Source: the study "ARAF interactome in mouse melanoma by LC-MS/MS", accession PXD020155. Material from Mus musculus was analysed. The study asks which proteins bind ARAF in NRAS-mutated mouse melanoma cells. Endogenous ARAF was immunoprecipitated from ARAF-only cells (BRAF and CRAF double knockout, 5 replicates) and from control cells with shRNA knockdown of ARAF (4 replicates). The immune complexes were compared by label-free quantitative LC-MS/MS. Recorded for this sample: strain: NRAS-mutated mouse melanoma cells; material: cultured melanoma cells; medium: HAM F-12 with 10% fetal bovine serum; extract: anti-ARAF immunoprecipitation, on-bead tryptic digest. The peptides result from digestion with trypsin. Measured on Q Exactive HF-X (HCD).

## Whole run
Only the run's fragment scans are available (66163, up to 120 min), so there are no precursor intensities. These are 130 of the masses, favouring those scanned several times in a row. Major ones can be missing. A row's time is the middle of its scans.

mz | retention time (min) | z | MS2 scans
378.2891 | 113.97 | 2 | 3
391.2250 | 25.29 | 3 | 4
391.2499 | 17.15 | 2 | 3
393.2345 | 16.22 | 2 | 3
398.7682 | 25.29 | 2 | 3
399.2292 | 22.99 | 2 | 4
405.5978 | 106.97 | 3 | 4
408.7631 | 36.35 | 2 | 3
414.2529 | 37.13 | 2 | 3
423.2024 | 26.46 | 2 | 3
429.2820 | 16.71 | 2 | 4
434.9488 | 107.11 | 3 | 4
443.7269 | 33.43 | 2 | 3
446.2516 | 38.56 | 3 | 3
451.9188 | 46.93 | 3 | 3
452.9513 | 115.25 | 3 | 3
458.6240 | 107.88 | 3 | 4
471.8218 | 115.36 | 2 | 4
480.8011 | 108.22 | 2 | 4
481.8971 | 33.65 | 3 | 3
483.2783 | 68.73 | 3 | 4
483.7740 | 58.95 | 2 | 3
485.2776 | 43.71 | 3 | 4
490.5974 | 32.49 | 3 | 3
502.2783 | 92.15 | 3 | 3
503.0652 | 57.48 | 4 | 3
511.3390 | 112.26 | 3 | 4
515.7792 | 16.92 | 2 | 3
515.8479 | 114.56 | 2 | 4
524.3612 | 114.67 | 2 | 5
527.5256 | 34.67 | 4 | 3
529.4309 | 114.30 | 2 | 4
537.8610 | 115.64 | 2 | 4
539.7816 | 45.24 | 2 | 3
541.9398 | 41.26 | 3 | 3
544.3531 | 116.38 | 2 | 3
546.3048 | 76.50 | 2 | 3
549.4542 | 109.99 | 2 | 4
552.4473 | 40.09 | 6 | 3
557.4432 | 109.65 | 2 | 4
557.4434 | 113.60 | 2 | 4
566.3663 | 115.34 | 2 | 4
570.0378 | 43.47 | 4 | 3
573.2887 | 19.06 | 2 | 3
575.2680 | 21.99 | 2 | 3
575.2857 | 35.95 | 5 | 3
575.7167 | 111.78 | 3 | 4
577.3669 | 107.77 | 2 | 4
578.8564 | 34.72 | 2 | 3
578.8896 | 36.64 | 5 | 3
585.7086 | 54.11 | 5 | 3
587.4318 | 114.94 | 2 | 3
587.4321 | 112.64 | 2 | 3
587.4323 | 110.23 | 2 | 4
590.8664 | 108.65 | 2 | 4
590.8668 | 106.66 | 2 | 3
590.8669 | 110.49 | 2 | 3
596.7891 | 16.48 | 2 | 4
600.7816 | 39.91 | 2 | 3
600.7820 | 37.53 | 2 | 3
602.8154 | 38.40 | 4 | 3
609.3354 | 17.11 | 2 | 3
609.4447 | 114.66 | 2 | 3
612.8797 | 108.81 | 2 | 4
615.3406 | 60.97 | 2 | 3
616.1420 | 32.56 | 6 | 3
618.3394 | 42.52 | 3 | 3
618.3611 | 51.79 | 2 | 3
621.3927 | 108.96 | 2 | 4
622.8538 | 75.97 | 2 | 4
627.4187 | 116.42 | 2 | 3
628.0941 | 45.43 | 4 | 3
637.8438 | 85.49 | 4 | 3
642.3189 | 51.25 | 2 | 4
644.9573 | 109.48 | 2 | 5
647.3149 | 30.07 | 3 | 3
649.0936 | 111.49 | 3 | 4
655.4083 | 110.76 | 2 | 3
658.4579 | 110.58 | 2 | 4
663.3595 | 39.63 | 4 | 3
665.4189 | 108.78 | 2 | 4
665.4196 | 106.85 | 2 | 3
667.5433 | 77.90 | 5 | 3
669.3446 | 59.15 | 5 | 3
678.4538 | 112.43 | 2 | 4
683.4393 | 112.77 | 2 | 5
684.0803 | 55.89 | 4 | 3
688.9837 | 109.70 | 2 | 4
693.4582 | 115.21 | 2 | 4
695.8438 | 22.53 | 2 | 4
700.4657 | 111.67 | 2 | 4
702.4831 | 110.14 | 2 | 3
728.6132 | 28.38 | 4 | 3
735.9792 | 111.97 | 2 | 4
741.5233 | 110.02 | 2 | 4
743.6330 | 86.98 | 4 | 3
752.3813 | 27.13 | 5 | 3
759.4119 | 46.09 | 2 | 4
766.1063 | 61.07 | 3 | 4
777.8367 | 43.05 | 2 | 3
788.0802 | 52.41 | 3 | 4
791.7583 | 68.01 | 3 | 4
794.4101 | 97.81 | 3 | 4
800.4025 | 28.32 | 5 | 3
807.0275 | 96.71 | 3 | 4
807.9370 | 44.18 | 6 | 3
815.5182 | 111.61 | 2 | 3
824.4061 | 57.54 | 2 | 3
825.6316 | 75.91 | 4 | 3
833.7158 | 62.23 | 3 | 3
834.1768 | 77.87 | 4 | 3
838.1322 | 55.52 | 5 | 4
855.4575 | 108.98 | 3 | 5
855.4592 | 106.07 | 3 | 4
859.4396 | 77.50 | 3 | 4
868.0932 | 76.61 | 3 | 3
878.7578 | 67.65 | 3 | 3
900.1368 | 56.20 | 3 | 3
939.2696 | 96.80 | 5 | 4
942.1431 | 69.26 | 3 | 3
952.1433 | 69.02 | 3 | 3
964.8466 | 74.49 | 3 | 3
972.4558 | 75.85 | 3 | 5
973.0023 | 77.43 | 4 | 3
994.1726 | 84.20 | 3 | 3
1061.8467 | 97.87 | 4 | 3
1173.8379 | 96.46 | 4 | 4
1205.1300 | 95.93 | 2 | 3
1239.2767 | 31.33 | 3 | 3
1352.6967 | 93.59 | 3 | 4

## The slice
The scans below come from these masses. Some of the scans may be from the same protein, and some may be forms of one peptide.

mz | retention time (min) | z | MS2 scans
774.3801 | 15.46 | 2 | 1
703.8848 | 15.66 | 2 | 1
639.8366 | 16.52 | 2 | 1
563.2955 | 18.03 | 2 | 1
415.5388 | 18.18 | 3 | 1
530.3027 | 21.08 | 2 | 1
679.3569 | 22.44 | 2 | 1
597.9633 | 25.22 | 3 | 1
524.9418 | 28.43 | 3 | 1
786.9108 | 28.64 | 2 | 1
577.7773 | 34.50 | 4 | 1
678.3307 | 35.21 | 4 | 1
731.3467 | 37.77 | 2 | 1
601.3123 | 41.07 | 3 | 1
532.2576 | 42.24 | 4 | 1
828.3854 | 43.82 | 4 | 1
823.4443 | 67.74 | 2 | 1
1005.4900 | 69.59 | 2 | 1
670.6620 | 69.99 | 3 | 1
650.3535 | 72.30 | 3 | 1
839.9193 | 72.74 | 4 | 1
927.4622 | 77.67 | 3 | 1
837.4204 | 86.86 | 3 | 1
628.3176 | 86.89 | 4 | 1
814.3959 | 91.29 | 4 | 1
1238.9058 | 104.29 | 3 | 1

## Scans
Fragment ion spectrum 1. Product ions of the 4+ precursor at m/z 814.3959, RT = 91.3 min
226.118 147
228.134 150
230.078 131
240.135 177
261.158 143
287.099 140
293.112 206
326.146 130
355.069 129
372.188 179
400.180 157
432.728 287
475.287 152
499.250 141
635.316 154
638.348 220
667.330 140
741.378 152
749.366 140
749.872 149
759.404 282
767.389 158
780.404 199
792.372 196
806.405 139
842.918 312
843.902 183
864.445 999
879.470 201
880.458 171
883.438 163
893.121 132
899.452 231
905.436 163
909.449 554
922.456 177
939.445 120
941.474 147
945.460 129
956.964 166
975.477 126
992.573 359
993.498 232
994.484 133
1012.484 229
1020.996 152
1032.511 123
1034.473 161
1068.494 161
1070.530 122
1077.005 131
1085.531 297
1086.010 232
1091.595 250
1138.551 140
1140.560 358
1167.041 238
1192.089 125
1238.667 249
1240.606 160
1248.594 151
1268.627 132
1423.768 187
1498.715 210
Explained peaks: 228.134 = internal IN; 230.078 = internal ND; 261.158 = internal LF; 287.099 = internal NDG; 293.112 = internal YE; 400.180 = internal INDG; 432.728 = y7 2+; 475.287 = y4; 499.250 = b5; 638.348 = y5; 749.872 = y12 2+; 759.404 = b7; 767.389 = y6; 842.918 = y13 2+; 864.445 = y7; 899.452 = y14 2+; 905.436 = b8-NH3; 922.456 = b8; 956.964 = y15 2+; 975.477 = y8-H2O; 993.498 = y8; 1012.484 = y16-NH3 2+; 1020.996 = y16 2+; 1068.494 = b9-NH3; 1077.005 = y17-NH3 2+; 1085.531 = b9; 1140.560 = y9; 1167.041 = y18 2+; 1248.594 = y19 2+; 1268.627 = y10; 1498.715 = y12
Candidates, best first:
1) VINDGLFYYEQDLWTEKFEPEYSQIK, probability 99%

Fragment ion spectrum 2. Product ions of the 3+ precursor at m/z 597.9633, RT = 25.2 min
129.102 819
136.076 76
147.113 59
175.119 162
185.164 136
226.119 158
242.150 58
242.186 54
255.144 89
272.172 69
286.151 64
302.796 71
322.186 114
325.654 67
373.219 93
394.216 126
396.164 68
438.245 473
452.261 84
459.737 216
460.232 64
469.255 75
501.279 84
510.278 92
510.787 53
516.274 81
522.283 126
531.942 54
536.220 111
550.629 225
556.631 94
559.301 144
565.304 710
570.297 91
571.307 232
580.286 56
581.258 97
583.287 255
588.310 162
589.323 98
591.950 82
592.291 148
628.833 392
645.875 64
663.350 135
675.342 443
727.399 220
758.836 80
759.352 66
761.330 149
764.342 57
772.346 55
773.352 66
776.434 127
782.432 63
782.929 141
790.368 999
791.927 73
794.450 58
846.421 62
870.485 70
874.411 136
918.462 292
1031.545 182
Explained peaks: 175.119 = y1; 226.119 = internal PQ; 242.150 = internal QL; 242.186 = internal LK; 255.144 = y2-NH3; 272.172 = y2; 373.219 = y3; 438.245 = b4-H3PO4; 459.737 = y8 2+; 501.279 = y4; 510.278 = b9-H3PO4 2+; 516.274 = y9 2+; 536.220 = b4; 565.304 = prec-H3PO4 3+; 570.297 = y5-H2O; 571.307 = y10-H2O 2+; 588.310 = y5; 592.291 = prec-NH3 3+; 628.833 = y11 2+; 663.350 = b6-H3PO4; 675.342 = y6; 761.330 = b6; 776.434 = b7-H3PO4; 790.368 = y7; 846.421 = a7; 874.411 = b7; 918.462 = y8; 1031.545 = y9
Candidates, best first:
1) TPRT[+79.9663]PQLKDSSQTPR, probability 70%
2) T[+79.9663]PRTPQLKDSSQTPR, probability 30%

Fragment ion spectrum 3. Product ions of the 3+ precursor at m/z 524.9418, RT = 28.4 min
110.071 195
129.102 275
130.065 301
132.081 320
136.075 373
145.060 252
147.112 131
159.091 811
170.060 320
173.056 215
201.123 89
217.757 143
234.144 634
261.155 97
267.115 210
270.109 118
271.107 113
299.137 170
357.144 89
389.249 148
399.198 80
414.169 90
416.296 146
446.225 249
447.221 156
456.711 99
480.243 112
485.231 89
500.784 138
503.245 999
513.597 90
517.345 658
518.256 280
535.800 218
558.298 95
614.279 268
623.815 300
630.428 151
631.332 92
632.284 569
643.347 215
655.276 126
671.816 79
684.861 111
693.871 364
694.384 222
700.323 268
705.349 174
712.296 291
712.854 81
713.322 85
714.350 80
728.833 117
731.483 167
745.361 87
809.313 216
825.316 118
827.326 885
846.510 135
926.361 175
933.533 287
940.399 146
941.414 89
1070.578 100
Explained peaks: 110.071 = imm(H); 129.102 = y1-H2O; 147.112 = y1; 159.091 = imm(W); 416.296 = y3; 517.345 = y4; 535.800 = y9 2+; 630.428 = y5; 643.347 = y11 2+; 684.861 = y12-H2O 2+; 693.871 = y12 2+; 705.349 = b12-NH3 2+; 731.483 = y6; 825.316 = b7-NH3; 846.510 = y7; 926.361 = b8-NH3; 933.533 = y8; 1070.578 = y9
Candidates, best first:
1) WTSQHSDTLTLRK, probability 99%

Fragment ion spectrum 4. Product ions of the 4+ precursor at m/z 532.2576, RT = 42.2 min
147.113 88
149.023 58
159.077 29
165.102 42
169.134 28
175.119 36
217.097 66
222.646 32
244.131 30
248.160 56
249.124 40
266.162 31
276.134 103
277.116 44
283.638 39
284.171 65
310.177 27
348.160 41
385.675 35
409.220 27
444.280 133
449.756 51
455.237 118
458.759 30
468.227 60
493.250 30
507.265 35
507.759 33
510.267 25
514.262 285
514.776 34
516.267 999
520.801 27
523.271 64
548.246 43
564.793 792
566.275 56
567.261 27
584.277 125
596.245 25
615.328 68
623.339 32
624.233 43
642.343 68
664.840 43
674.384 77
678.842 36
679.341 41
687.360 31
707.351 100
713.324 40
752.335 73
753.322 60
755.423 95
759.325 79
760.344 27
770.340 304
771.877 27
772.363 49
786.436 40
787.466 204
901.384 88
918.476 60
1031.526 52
Explained peaks: 147.113 = y1; 249.124 = b4-NH3 2+; 266.162 = y2-H2O; 283.638 = y5-H2O 2+; 284.171 = y2; 348.160 = y6-H2O 2+; 385.675 = y7 2+; 409.220 = b6 2+; 455.237 = y4; 458.759 = b7 2+; 507.265 = b8-H2O 2+; 507.759 = b8-NH3 2+; 514.262 = b4; 516.267 = b8 2+; 548.246 = y10 2+; 564.793 = b9 2+; 584.277 = y5; 678.842 = b11 2+; 679.341 = b11 2+ iso1; 707.351 = b12 2+; 713.324 = y6; 752.335 = y7-H2O; 753.322 = y7-NH3; 770.340 = y7; 771.877 = b13 2+; 901.384 = y8; 1031.526 = b8
Candidates, best first:
1) RLEDFRVDPPMGEEGNHK, probability 99%

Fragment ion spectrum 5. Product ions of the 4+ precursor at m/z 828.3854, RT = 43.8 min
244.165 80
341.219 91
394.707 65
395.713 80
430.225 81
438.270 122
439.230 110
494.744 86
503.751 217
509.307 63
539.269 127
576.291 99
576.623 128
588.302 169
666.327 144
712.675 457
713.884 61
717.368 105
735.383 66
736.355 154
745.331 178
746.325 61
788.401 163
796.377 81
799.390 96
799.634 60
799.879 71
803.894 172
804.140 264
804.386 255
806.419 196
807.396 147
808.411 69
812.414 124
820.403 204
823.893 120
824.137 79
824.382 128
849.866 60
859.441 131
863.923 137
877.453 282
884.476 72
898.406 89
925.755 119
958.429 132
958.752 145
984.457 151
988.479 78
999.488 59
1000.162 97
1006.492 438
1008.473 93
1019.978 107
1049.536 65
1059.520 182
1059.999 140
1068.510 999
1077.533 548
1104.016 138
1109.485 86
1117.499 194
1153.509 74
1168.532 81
Explained peaks: 244.165 = y2; 341.219 = y3; 394.707 = b8-H2O 2+; 430.225 = b9-H2O 2+; 438.270 = y4; 439.230 = b9 2+; 494.744 = b10-H2O 2+; 503.751 = b10 2+; 509.307 = y5; 539.269 = b11 2+; 576.291 = y16 3+; 576.623 = y16 3+ iso1; 717.368 = b7-H2O; 735.383 = b7; 745.331 = y21 3+; 788.401 = b8-H2O; 803.894 = prec-H3PO4 4+; 804.140 = prec-H3PO4 4+ iso1; 804.386 = prec-H3PO4 4+ iso2; 806.419 = b8; 823.893 = prec-H2O 4+; 824.137 = prec-NH3 4+; 824.382 = prec-NH3 4+ iso1; 859.441 = b9-H2O; 863.923 = y16 2+; 877.453 = b9; 884.476 = y8; 958.429 = b28 3+; 984.457 = y19-H3PO4 2+; 988.479 = b10-H2O; 1006.492 = b10; 1019.978 = y20-H3PO4 2+; 1049.536 = a11; 1059.520 = b11-H2O; 1068.510 = y21-H3PO4 2+; 1077.533 = b11; 1104.016 = y22-H3PO4 2+; 1117.499 = y21 2+; 1168.532 = y23-H3PO4 2+
Candidates, best first:
1) ESPRPPAAAEAPAGS[+79.9663]DGEDGGRRDFVEAPPPK, probability 85%

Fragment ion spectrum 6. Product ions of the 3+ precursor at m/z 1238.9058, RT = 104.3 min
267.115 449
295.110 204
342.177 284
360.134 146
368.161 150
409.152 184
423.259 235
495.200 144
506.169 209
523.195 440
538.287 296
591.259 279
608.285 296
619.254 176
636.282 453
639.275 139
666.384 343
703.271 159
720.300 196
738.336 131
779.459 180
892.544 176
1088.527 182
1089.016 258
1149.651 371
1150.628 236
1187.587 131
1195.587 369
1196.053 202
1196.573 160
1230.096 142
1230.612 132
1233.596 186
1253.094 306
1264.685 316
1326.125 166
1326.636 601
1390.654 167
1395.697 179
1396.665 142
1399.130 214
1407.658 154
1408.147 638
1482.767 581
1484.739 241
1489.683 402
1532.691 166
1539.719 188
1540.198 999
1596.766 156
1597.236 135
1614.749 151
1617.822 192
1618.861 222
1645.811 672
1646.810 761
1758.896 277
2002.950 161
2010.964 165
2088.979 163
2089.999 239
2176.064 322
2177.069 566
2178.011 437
Explained peaks: 267.115 = a2; 295.110 = b2; 342.177 = internal NNI; 360.134 = internal MNN; 409.152 = b3; 423.259 = y3; 495.200 = a4; 506.169 = b4-NH3; 523.195 = b4; 538.287 = y4; 608.285 = a5; 619.254 = b5-NH3; 636.282 = b5; 666.384 = y5; 720.300 = b6-NH3; 779.459 = y6; 892.544 = y7; 1089.016 = y18 2+; 1149.651 = y9; 1195.587 = y20 2+; 1253.094 = y21 2+; 1264.685 = y10; 1326.636 = y22 2+; 1395.697 = y11; 1399.130 = y23-H2O 2+; 1408.147 = y23 2+; 1482.767 = y12; 1489.683 = y24 2+; 1540.198 = y25 2+; 1596.766 = y26 2+; 1645.811 = y13; 1646.810 = y13 iso1; 1758.896 = y14; 2002.950 = y16; 2089.999 = y17; 2177.069 = y18
Candidates, best first:
1) YMNNITYYFDNVSSN[+0.9840]EIYSMDQELLKDYIK, probability 55%
2) YMNNITYYFDN[+0.9840]VSSNEIYSMDQELLKDYIK, probability 40%

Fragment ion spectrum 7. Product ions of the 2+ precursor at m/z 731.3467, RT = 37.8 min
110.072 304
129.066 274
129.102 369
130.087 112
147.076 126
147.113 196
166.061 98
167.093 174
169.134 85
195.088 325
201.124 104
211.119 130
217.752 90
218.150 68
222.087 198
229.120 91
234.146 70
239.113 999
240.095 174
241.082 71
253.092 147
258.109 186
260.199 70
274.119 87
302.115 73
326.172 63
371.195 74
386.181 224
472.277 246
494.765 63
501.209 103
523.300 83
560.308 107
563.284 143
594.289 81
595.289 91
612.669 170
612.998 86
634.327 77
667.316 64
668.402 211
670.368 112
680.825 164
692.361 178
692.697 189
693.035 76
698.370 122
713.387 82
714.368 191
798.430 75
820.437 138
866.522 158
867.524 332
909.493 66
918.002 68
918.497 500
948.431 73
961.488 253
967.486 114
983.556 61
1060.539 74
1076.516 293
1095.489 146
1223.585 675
Explained peaks: 110.072 = imm(H); 129.102 = y1-H2O; 130.087 = y1-NH3; 147.113 = y1; 211.119 = a2; 239.113 = b2; 386.181 = b3; 501.209 = b4; 523.300 = y4; 670.368 = y5; 680.825 = y10 2+; 798.430 = y6; 961.488 = y7; 1076.516 = y8; 1223.585 = y9
Candidates, best first:
1) THFDYQFGYRK, probability 99%

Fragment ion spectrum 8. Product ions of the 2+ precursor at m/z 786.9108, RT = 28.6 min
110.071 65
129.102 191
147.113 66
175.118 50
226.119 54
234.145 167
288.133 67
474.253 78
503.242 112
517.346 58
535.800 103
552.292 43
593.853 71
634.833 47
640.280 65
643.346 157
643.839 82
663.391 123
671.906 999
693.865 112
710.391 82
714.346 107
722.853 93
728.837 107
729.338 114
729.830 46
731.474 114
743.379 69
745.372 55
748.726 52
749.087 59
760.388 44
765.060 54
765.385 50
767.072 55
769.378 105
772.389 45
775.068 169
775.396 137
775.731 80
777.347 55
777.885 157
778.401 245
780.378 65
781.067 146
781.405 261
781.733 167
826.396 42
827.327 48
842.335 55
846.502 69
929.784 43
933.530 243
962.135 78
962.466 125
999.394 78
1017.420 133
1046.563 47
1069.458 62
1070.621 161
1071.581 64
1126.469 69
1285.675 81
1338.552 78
The same neutral mass as scan 3, at another charge and at about the same time. The peaks in common include that scan's y1, y4, y6, y7, y8, y9 2+, y11 2+ and y12 2+.
Explained peaks: 110.071 = imm(H); 129.102 = y1-H2O; 147.113 = y1; 288.133 = b2; 517.346 = y4; 535.800 = y9 2+; 634.833 = y11-NH3 2+; 640.280 = b5; 643.346 = y11 2+; 693.865 = y12 2+; 731.474 = y6; 778.401 = prec-NH3 2+; 842.335 = b7; 846.502 = y7; 933.530 = y8; 1285.675 = y11
Candidates, best first:
1) WTSQHSDTLTLRK, probability 99%

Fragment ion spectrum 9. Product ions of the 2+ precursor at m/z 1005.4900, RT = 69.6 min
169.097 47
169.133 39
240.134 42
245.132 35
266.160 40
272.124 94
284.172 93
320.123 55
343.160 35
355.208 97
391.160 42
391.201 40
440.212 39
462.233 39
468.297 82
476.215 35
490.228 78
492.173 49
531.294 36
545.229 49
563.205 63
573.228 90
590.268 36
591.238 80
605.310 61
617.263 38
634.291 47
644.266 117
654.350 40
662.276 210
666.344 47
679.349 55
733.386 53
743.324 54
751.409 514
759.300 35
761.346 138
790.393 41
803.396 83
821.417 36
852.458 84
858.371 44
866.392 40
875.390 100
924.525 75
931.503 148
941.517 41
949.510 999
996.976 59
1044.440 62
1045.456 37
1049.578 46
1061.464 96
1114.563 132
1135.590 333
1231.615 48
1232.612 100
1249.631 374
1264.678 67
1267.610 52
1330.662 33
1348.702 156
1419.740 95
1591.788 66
Explained peaks: 266.160 = y2-H2O; 272.124 = b3; 284.172 = y2; 320.123 = internal GDF; 343.160 = internal GDAV; 355.208 = y3; 391.160 = internal FGDA; 468.297 = y4; 476.215 = b5; 573.228 = b6-H2O; 591.238 = b6; 644.266 = b7-H2O; 654.350 = y6; 662.276 = b7; 666.344 = y12-NH3 2+; 751.409 = y7; 761.346 = b8; 852.458 = y8; 875.390 = b9; 931.503 = y9-H2O; 949.510 = y9; 996.976 = prec-NH3 2+; 1044.440 = b10-NH3; 1061.464 = b10; 1135.590 = y10; 1231.615 = y11-H2O; 1232.612 = y11-NH3; 1249.631 = y11; 1348.702 = y12; 1419.740 = y13; 1591.788 = y15
Candidates, best first:
1) VGDFGDAVNWPTPGEIAHK, probability 99%

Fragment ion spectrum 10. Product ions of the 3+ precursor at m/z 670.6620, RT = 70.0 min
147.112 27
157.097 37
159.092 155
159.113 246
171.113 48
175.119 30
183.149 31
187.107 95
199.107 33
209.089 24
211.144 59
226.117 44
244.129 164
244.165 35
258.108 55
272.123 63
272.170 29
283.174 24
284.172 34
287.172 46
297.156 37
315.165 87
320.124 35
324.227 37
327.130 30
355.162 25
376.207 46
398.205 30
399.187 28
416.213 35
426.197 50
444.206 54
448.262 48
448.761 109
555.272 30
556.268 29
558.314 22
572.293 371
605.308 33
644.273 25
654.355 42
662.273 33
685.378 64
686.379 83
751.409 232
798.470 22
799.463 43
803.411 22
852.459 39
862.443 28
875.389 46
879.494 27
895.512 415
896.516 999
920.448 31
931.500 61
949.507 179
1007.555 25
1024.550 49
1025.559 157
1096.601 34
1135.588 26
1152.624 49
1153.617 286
The same neutral mass as scan 9, at another charge and at about the same time. Recurring here: that scan's b7, b9, y2, y6, y7, y8, y9 and y10.
Explained peaks: 147.112 = y1; 157.097 = b2; 159.092 = imm(W); 244.129 = a3; 272.123 = b3; 284.172 = y2; 320.124 = internal GDF; 376.207 = y7 2+; 644.273 = b7-H2O; 654.355 = y6; 662.273 = b7; 751.409 = y7; 852.459 = y8; 875.389 = b9; 931.500 = y9-H2O; 949.507 = y9; 1135.588 = y10
Candidates, best first:
1) VGDFGDAVNWPTPGEIAHK, probability 99%

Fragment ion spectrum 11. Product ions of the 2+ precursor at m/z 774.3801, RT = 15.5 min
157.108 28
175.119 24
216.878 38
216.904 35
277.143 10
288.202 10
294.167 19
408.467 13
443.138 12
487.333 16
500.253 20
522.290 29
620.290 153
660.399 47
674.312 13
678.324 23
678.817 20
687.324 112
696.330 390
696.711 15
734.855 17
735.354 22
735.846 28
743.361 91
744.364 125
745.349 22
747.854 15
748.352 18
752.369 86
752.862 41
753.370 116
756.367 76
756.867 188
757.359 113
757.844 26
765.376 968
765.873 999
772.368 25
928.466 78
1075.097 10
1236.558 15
Explained peaks: 157.108 = y1-H2O; 175.119 = y1; 277.143 = b2-NH3; 294.167 = b2; 500.253 = y4; 620.290 = b6; 678.324 = b13-H2O 2+; 678.817 = b13-NH3 2+; 687.324 = b13 2+; 696.330 = y13 2+; 765.376 = prec-H2O 2+; 765.873 = prec-NH3 2+; 772.368 = y7; 928.466 = y8
Candidates, best first:
1) RHPGGDRTGNHTSR, probability 90%

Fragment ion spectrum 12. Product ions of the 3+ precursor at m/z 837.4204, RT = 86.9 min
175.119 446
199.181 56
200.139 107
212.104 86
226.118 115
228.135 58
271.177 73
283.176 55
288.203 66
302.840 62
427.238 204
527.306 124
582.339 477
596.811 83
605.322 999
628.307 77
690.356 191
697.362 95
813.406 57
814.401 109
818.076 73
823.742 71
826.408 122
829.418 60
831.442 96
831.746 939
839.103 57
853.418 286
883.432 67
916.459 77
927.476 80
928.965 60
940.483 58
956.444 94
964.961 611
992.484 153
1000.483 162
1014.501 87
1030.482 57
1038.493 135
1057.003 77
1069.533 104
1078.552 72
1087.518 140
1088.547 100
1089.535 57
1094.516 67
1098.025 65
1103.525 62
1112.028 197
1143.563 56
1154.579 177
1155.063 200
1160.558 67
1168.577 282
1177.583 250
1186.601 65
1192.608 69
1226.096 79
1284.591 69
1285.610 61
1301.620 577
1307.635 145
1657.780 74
Explained peaks: 175.119 = y1; 200.139 = internal NL-CO; 228.135 = internal NL; 271.177 = y2-NH3; 288.203 = y2; 427.238 = y6 2+; 582.339 = y4; 596.811 = y9-NH3 2+; 605.322 = y9 2+; 690.356 = b5; 697.362 = y5; 829.418 = y13 2+; 831.746 = prec-NH3 3+; 853.418 = b6; 956.444 = b15-NH3 2+; 964.961 = b15 2+; 992.484 = y15 2+; 1000.483 = b7; 1038.493 = b16 2+; 1057.003 = y16 2+; 1087.518 = b8; 1103.525 = b17-NH3 2+; 1112.028 = b17 2+; 1168.577 = b18 2+; 1177.583 = y18 2+; 1186.601 = b9; 1192.608 = y9-NH3; 1284.591 = b10-NH3; 1301.620 = b10; 1307.635 = y10-NH3; 1657.780 = b13
Candidates, best first:
1) RQIEYYFSVDNLERDFFLR, probability 99%

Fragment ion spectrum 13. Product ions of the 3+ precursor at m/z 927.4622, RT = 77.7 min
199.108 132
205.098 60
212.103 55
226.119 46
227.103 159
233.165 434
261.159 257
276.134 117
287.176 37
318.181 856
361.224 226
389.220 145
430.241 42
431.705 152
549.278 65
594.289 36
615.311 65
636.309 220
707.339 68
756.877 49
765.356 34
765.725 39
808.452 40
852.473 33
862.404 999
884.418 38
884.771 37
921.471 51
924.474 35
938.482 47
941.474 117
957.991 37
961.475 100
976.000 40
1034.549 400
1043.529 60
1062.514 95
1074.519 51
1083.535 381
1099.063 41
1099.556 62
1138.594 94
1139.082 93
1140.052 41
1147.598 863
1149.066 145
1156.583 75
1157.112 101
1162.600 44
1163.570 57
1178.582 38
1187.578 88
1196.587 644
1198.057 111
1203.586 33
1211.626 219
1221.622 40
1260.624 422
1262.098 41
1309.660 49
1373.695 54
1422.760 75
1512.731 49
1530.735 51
Explained peaks: 199.108 = internal PT; 205.098 = internal FG; 212.103 = internal PN; 226.119 = internal GAP; 227.103 = internal PE; 233.165 = a2; 261.159 = b2; 276.134 = internal FGA; 318.181 = b3; 361.224 = a4; 389.220 = b4; 431.705 = y7 2+; 549.278 = y4; 615.311 = b6; 636.309 = y5; 765.356 = y6; 862.404 = y7; 884.418 = y15 2+; 921.471 = prec-H2O 3+; 961.475 = y8; 1034.549 = y19-H3PO4 2+; 1062.514 = y9; 1074.519 = y19-H2O 2+; 1083.535 = y19 2+; 1099.063 = y20-H3PO4 2+; 1099.556 = y20-H3PO4 2+ iso1; 1147.598 = y21-H3PO4 2+; 1163.570 = y10; 1187.578 = y21-H2O 2+; 1196.587 = y21 2+; 1211.626 = y23-H3PO4 2+; 1260.624 = y11; 1373.695 = y12; 1422.760 = b14-H3PO4
Candidates, best first:
1) LFGAPEPSTIARS[+79.9663]LPTTVPESPNYR, probability 75%
2) LFGAPEPS[+79.9663]TIARSLPTTVPESPNYR, probability 10%
3) LFGAPEPST[+79.9663]IARSLPTTVPESPNYR, probability 5%

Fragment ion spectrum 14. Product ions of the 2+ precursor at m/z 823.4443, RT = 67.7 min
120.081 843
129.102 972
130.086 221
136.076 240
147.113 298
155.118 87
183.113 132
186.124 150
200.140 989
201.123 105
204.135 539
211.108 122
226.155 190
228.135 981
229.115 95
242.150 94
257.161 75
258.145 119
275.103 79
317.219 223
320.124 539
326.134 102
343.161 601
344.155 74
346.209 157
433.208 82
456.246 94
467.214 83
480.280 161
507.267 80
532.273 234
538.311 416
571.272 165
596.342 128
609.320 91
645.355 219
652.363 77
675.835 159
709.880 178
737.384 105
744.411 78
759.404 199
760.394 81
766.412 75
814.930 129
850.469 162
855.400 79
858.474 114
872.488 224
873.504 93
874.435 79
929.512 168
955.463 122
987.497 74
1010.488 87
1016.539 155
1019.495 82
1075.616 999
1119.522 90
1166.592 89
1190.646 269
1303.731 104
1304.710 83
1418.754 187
Explained peaks: 129.102 = y1-H2O; 130.086 = y1-NH3; 136.076 = imm(Y); 147.113 = y1; 186.124 = y2-H2O; 200.140 = a2; 204.135 = y2; 211.108 = b2-NH3; 226.155 = internal PK; 228.135 = b2; 242.150 = internal LQ; 317.219 = y3; 326.134 = b3-NH3; 343.161 = b3; 456.246 = b4; 480.280 = y4; 538.311 = y9 2+; 571.272 = b5; 596.342 = internal PKLQE; 609.320 = y5; 652.363 = y11 2+; 709.880 = y12 2+; 737.384 = y6; 759.404 = internal PKLQEY; 814.930 = prec-NH3 2+; 850.469 = y7; 1075.616 = y9; 1190.646 = y10; 1303.731 = y11; 1418.754 = y12
Candidates, best first:
1) NLDIDPKLQEYLGK, probability 99%

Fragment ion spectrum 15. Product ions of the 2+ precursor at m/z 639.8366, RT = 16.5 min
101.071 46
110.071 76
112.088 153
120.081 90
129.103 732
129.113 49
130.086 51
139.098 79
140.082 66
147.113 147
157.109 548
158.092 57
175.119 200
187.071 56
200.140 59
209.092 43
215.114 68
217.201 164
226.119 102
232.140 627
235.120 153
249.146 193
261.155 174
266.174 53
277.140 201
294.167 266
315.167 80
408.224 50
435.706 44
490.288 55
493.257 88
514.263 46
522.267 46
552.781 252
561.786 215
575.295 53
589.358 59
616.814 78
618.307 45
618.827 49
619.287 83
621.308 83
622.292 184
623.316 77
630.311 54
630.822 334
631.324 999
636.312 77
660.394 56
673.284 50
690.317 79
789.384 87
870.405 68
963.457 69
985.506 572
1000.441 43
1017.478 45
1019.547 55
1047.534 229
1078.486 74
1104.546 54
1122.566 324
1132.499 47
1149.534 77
Explained peaks: 110.071 = imm(H); 112.088 = imm(R-NH3); 129.113 = a1; 157.109 = y1-H2O; 158.092 = y1-NH3; 175.119 = y1; 187.071 = internal GE; 215.114 = y2-NH3; 232.140 = y2; 235.120 = internal HP; 266.174 = a2; 277.140 = b2-NH3; 294.167 = b2; 490.288 = b4; 493.257 = y11 2+; 552.781 = b12 2+; 561.786 = y12 2+; 589.358 = b5; 631.324 = prec-NH3 2+; 660.394 = b6; 673.284 = y8-NH3; 690.317 = y8; 789.384 = y9; 985.506 = y11; 1047.534 = b11; 1104.546 = b12; 1122.566 = y12
Candidates, best first:
1) RHPVVAGGSGEGR, probability 99%

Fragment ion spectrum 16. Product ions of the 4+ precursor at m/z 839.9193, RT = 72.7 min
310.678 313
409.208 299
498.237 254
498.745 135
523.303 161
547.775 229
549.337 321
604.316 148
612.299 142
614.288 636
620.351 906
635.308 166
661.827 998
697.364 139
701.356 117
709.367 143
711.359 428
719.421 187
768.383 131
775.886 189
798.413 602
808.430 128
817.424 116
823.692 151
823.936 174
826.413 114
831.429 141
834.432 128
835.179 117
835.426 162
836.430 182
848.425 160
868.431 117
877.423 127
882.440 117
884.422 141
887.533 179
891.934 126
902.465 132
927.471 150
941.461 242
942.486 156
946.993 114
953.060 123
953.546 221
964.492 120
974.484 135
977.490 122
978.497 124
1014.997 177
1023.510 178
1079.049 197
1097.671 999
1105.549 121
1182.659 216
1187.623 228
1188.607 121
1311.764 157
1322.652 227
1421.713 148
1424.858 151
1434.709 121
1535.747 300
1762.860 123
Explained peaks: 310.678 = y6 2+; 409.208 = internal PPVD; 523.303 = y5; 620.351 = y6; 635.308 = internal PEPPVD; 701.356 = y13 2+; 719.421 = y7; 768.383 = b13 2+; 798.413 = y15 2+; 831.429 = y8-NH3; 835.426 = prec-H2O 4+; 902.465 = y17-H2O 2+; 941.461 = b8-NH3; 978.497 = b17 2+; 1105.549 = b9; 1187.623 = y11; 1434.709 = b12; 1535.747 = b13
Candidates, best first:
1) VNMISREQFDTLTPEPPVDPNQEVPPGPPR, probability 90%

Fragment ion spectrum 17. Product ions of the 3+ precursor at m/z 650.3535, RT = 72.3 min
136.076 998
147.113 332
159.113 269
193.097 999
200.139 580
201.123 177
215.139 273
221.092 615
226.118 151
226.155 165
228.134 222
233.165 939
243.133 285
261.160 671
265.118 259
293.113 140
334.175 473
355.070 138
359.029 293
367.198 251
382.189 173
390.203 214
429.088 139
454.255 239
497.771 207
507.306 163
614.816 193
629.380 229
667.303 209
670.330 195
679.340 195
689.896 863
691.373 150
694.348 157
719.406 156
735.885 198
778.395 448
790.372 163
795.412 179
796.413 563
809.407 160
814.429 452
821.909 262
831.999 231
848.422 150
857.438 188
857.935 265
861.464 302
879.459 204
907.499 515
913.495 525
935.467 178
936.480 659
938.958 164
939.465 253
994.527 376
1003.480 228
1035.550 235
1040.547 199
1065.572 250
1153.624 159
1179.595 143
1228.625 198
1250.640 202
Relative to scan 14, the neutral mass is about 303.16 Da heavier. Recurring here: scan 14's b2. Moved by the same mass, divided by the ion's charge: that scan's y2 to 507.306 (y4 here), y6 to 1040.547 (y8 here), y7 to 1153.624 (y9 here), y9 2+ to 689.896 (y11 2+ here), y12 2+ to 861.464 (y14 2+ here).
Explained peaks: 136.076 = imm(Y); 200.139 = a2; 228.134 = b2; 390.203 = b7-NH3 2+; 507.306 = y4; 689.896 = y11 2+; 778.395 = b7-H2O; 796.413 = b7; 814.429 = b14 2+; 861.464 = y14 2+; 879.459 = b15-NH3 2+; 1040.547 = y8; 1153.624 = y9
Candidates, best first:
1) NLDIDPKLQEYLGKFR, probability 90%
Probable co-eluting peptide: GYIFLEYASPAHAVDAVKNADGYK (4+, m/z 650.58): 147.113 = y1; 221.092 = b2; 334.175 = b3; 367.198 = y3; 667.303 = y6; 1179.595 = y11; 1250.640 = y12

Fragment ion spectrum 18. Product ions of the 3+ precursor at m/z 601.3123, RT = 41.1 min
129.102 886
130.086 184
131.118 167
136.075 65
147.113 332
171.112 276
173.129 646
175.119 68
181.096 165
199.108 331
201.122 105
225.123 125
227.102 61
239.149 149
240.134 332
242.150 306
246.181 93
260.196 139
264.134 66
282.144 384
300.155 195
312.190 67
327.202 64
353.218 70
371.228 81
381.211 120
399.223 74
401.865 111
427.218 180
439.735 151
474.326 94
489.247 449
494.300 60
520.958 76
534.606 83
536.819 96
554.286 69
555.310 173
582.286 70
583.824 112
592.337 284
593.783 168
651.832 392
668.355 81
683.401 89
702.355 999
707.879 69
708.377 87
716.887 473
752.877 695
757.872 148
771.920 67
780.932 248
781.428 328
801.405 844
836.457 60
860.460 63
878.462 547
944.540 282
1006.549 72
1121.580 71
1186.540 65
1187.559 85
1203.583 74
Explained peaks: 136.075 = imm(Y); 173.129 = a2; 175.119 = y1; 201.122 = b2; 282.144 = internal PTT-H2O; 300.155 = internal PTT; 312.190 = internal LPT; 371.228 = a4; 381.211 = b4-H2O; 399.223 = b4; 427.218 = internal TVPE; 489.247 = y8 2+; 534.606 = y14 3+; 593.783 = y10-NH3 2+; 651.832 = y11 2+; 702.355 = y12 2+; 752.877 = y13 2+; 801.405 = y14 2+; 1203.583 = y10
Candidates, best first:
1) SLPTTVPESPNYRNAR, probability 90%

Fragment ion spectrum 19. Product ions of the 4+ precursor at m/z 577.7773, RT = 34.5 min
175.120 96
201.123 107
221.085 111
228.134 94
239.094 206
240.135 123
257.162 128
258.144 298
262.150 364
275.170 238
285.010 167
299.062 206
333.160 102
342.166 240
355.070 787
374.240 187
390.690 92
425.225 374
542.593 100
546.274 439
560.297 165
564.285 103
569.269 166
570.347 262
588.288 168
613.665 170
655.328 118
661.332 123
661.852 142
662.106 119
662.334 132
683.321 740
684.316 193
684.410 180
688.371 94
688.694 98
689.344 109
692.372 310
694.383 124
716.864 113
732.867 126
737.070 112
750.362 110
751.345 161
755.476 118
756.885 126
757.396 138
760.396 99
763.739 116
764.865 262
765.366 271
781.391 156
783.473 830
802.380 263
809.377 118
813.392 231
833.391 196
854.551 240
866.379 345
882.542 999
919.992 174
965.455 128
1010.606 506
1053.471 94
Explained peaks: 175.120 = y1; 262.150 = y2; 333.160 = b6-H2O 2+; 342.166 = b6 2+; 390.690 = b7 2+; 542.593 = y14 3+; 569.269 = b5; 655.328 = a6; 661.332 = internal PPLESH; 683.321 = b6; 684.316 = y18 3+; 732.867 = y13-CH4SO 2+; 750.362 = b14 2+; 764.865 = y13 2+; 765.366 = y13 2+ iso1; 781.391 = y14-CH4SO 2+; 802.380 = y7-CH4SO; 809.377 = y6; 813.392 = y14 2+; 866.379 = y7; 965.455 = y8
Candidates, best first:
1) TRHSSNPPLESHVGWVM[+15.9949]DSR, probability 90%

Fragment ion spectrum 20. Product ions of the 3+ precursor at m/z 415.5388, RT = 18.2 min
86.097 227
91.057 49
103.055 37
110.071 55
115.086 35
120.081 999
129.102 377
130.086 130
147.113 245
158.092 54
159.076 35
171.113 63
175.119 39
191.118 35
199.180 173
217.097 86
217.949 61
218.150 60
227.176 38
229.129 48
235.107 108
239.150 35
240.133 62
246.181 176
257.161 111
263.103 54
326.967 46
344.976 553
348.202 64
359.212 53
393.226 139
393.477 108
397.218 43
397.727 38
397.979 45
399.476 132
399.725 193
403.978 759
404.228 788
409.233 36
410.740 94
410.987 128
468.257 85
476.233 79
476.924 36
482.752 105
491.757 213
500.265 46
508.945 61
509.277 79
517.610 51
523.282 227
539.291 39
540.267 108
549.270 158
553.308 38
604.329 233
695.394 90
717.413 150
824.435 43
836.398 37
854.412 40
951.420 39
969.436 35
Explained peaks: 110.071 = imm(H); 120.081 = imm(F); 129.102 = y1-H2O; 130.086 = y1-NH3; 147.113 = y1; 235.107 = a2; 263.103 = b2; 348.202 = y6 2+; 482.752 = y9-H2O 2+; 491.757 = y9 2+; 540.267 = y10-H2O 2+; 549.270 = y10 2+; 695.394 = y6; 824.435 = y7
Candidates, best first:
1) FDGTEGPRTHK, probability 99%

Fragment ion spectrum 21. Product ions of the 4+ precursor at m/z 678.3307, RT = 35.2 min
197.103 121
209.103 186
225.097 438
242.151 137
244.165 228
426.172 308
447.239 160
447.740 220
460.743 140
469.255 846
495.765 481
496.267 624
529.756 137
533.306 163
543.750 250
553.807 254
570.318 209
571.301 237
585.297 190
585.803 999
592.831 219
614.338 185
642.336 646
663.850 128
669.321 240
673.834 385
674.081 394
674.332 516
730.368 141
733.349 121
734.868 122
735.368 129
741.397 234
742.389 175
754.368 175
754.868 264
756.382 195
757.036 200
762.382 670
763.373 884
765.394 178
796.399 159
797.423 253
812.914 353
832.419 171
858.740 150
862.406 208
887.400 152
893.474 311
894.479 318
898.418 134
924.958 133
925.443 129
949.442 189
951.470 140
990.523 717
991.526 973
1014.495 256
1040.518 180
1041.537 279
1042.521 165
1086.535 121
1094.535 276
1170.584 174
Explained peaks: 197.103 = a2; 225.097 = b2; 426.172 = b4; 460.743 = y7-NH3 2+; 469.255 = y7 2+; 543.750 = b10 2+; 673.834 = prec-H2O 4+; 674.081 = prec-NH3 4+; 674.332 = prec-NH3 4+ iso1; 733.349 = b7; 734.868 = y11 2+; 735.368 = y11 2+ iso1; 754.368 = y12-H2O 2+; 754.868 = y12-NH3 2+; 762.382 = y19 3+; 763.373 = y12 2+; 812.914 = y13 2+; 862.406 = b8; 887.400 = b16 2+; 924.958 = y15 2+; 949.442 = b9; 1094.535 = y18 2+
Candidates, best first:
1) HSSNPPLESHVGWVMDSREHRPR, probability 90%
Probable co-eluting peptide: HAPPPAAVNGQPPPEPSAPAK (3+, m/z 677.35): 209.103 = b2; 571.301 = b6; 642.336 = b7; 741.397 = b8; 893.474 = y9; 990.523 = y10; 1040.518 = b11

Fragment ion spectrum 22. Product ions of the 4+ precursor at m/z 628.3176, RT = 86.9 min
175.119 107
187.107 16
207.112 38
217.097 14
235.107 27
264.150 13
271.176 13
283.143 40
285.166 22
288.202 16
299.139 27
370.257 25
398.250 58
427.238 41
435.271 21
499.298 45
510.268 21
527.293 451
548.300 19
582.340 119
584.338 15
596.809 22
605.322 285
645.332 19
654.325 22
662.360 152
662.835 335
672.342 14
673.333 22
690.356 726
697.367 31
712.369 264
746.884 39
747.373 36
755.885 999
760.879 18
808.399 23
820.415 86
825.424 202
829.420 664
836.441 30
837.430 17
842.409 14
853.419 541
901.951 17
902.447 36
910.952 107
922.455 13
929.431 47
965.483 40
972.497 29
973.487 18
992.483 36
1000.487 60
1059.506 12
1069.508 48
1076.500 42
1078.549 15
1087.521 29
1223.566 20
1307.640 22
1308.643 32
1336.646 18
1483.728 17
Same neutral mass as scan 12, at another charge and at about the same time. Recurring here: that scan's y1, y2, y4, y5, y6 2+, y9 2+, y13 2+ and y15 2+.
Explained peaks: 175.119 = y1; 187.107 = internal SV; 207.112 = internal FS-CO; 217.097 = internal FS-H2O; 235.107 = internal FS; 264.150 = b4 2+; 271.176 = y2-NH3; 285.166 = b2; 288.202 = y2; 370.257 = a3; 398.250 = b3; 427.238 = y6 2+; 435.271 = y3; 499.298 = a4; 510.268 = b4-NH3; 527.293 = b4; 548.300 = y8 2+; 582.340 = y4; 596.809 = y9-NH3 2+; 605.322 = y9 2+; 654.325 = y10-NH3 2+; 662.360 = a5; 662.835 = y10 2+; 672.342 = b5-H2O; 673.333 = b5-NH3; 690.356 = b5; 697.367 = y5; 712.369 = y11 2+; 746.884 = y12-H2O 2+; 747.373 = y12-NH3 2+; 755.885 = y12 2+; 820.415 = y13-H2O 2+; 825.424 = a6; 829.420 = y13 2+; 836.441 = y6-NH3; 853.419 = b6; 901.951 = y14-H2O 2+; 902.447 = y14-H2O 2+ iso1; 910.952 = y14 2+; 965.483 = y7-NH3; 972.497 = a7; 992.483 = y15 2+; 1000.487 = b7; 1069.508 = b8-H2O; 1087.521 = b8; 1307.640 = y10-NH3; 1308.643 = y10-NH3 iso1
Candidates, best first:
1) RQIEYYFSVDNLERDFFLR, probability 99%

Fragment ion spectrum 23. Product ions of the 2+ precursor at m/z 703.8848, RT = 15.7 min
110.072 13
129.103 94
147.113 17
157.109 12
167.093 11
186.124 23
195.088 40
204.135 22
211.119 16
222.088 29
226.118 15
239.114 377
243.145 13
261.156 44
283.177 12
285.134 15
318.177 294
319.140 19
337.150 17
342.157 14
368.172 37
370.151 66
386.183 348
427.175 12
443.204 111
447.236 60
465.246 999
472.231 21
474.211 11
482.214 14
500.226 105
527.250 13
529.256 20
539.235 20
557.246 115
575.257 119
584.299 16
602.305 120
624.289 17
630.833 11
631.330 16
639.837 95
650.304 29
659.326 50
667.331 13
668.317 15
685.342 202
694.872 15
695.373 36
Explained peaks: 110.072 = imm(H); 129.103 = y1-H2O; 147.113 = y1; 630.833 = b13 2+; 631.330 = b13 2+ iso1; 694.872 = prec-H2O 2+; 695.373 = prec-NH3 2+
Candidates, best first:
1) RHPVVAGGSGEGRK, probability 60%

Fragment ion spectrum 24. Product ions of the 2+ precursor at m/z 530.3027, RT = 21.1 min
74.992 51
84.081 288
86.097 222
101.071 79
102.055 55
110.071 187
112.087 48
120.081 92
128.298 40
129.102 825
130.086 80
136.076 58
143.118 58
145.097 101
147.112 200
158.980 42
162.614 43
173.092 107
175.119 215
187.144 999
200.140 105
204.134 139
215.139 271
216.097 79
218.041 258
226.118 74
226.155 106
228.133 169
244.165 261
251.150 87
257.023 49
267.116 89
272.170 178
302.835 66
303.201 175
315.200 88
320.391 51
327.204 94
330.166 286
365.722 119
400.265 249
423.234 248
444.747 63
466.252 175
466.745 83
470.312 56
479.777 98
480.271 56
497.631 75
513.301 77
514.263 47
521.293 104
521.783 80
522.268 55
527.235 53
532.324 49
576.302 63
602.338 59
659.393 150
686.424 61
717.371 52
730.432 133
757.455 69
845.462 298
Explained peaks: 84.081 = imm(K-NH3); 86.097 = imm(L/I); 112.087 = imm(R-NH3); 129.102 = y1-H2O; 130.086 = y1-NH3; 147.112 = y1; 187.144 = a2; 215.139 = b2; 330.166 = b3; 365.722 = y6 2+; 400.265 = y3; 423.234 = y7 2+; 479.777 = y8 2+; 521.293 = prec-H2O 2+; 521.783 = prec-NH3 2+; 659.393 = y5; 730.432 = y6; 845.462 = y7
Candidates, best first:
1) TLDAKMPRK, probability 98%

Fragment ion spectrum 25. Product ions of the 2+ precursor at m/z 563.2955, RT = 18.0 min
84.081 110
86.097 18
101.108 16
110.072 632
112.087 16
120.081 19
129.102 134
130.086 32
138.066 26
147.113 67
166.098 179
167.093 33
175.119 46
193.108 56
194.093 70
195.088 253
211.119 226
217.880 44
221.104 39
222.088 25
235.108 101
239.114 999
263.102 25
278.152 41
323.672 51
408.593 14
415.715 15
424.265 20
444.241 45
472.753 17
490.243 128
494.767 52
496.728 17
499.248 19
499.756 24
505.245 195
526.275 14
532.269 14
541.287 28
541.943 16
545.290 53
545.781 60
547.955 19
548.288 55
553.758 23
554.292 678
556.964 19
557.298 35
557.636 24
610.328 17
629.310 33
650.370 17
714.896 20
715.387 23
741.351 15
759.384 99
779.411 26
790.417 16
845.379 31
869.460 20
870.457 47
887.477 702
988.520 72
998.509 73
Explained peaks: 84.081 = imm(K-NH3); 101.108 = imm(K); 110.072 = imm(H); 112.087 = imm(R-NH3); 129.102 = y1-H2O; 130.086 = y1-NH3; 147.113 = y1; 211.119 = a2; 221.104 = b2-H2O; 239.114 = b2; 278.152 = y2; 415.715 = b8-H2O 2+; 424.265 = internal PAVR; 444.241 = y8 2+; 490.243 = b9 2+; 494.767 = y9 2+; 554.292 = prec-H2O 2+; 610.328 = internal PAVRGE; 790.417 = y7; 869.460 = y8-H2O; 870.457 = y8-NH3; 887.477 = y8; 988.520 = y9
Candidates, best first:
1) HTPAVRGEMK, probability 99%

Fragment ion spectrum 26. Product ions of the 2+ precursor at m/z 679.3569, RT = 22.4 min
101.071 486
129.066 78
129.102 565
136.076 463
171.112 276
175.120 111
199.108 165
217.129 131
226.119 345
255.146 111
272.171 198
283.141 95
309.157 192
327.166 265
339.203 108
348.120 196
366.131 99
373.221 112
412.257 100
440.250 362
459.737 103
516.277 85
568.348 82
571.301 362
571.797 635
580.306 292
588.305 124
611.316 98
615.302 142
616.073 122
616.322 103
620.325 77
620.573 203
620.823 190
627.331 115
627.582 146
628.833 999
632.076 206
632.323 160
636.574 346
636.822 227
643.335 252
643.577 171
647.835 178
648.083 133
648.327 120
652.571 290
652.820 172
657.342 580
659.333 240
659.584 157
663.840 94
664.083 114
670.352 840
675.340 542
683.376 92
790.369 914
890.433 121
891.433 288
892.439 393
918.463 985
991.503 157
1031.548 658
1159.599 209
Explained peaks: 101.071 = imm(Q); 171.112 = a2; 175.120 = y1; 199.108 = b2; 226.119 = internal PQ; 255.146 = y2-NH3; 272.171 = y2; 309.157 = b3-H2O; 327.166 = b3; 339.203 = internal PQL; 373.221 = y3; 412.257 = a4; 440.250 = b4; 459.737 = y8 2+; 516.277 = y9 2+; 568.348 = b5; 571.301 = y10-H2O 2+; 571.797 = y10-NH3 2+; 580.306 = y10 2+; 588.305 = y5; 620.325 = y11-NH3 2+; 628.833 = y11 2+; 670.352 = prec-H2O 2+; 675.340 = y6; 683.376 = b6; 790.369 = y7; 918.463 = y8; 1031.548 = y9; 1159.599 = y10
Candidates, best first:
1) TPQLKDSSQTPR, probability 99%

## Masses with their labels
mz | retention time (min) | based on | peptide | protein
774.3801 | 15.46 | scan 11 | RHPGGDRTGNHTSR | Larp1
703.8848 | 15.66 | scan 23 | RHPVVAGGSGEGRK (uncertain) | Larp1, if the peptide is right
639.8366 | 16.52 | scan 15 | RHPVVAGGSGEGR | Larp1
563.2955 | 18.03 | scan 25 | HTPAVRGEMK | Larp1
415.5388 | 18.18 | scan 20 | FDGTEGPRTHK | Larp1
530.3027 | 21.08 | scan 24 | TLDAKMPRK | Larp1
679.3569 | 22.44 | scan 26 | TPQLKDSSQTPR | Larp1
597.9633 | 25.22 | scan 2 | TPRT[+79.9663]PQLKDSSQTPR (site uncertain) | Larp1
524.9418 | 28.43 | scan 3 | WTSQHSDTLTLRK | Larp1
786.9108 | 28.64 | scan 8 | WTSQHSDTLTLRK | Larp1
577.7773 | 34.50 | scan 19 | TRHSSNPPLESHVGWVM[+15.9949]DSR | Larp1
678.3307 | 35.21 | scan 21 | HSSNPPLESHVGWVMDSREHRPR | Larp1
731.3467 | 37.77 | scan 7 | THFDYQFGYRK | Larp1
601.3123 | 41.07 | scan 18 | SLPTTVPESPNYRNAR | Larp1
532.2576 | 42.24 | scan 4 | RLEDFRVDPPMGEEGNHK | Larp1
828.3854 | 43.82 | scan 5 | ESPRPPAAAEAPAGS[+79.9663]DGEDGGRRDFVEAPPPK | Larp1
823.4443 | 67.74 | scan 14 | NLDIDPKLQEYLGK | Larp1
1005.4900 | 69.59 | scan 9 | VGDFGDAVNWPTPGEIAHK | Larp1
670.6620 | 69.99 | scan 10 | VGDFGDAVNWPTPGEIAHK | Larp1
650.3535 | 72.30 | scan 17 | NLDIDPKLQEYLGKFR | Larp1
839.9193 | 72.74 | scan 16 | VNMISREQFDTLTPEPPVDPNQEVPPGPPR | Larp1
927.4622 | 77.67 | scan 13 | LFGAPEPSTIARS[+79.9663]LPTTVPESPNYR (site uncertain) | Larp1
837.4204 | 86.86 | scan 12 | RQIEYYFSVDNLERDFFLR | Larp1
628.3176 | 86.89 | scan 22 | RQIEYYFSVDNLERDFFLR | Larp1
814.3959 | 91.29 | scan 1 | VINDGLFYYEQDLWTEKFEPEYSQIK | Larp1
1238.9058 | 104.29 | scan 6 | YMNNITYYFDNVSSN[+0.9840]EIYSMDQELLKDYIK (site uncertain) | Larp1

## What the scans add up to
- Scans 1, 2, 3, 4, 5, 6, 7, 8, 9, 10, 11, 12, 13, 14, 15, 16, 17, 18, 19, 20, 21, 22, 24, 25 and 26: 22 peptides of La-related protein 1 (Larp1, Q6ZQ58). These scans cover residues 67-98, 140-158, 253-262, 332-402, 632-645, 655-680, 689-718, 731-758, 762-776, 786-794, 797-821, 981-1027 and 1060-1072 of its 1072 residues. Scan 23 may belong here too.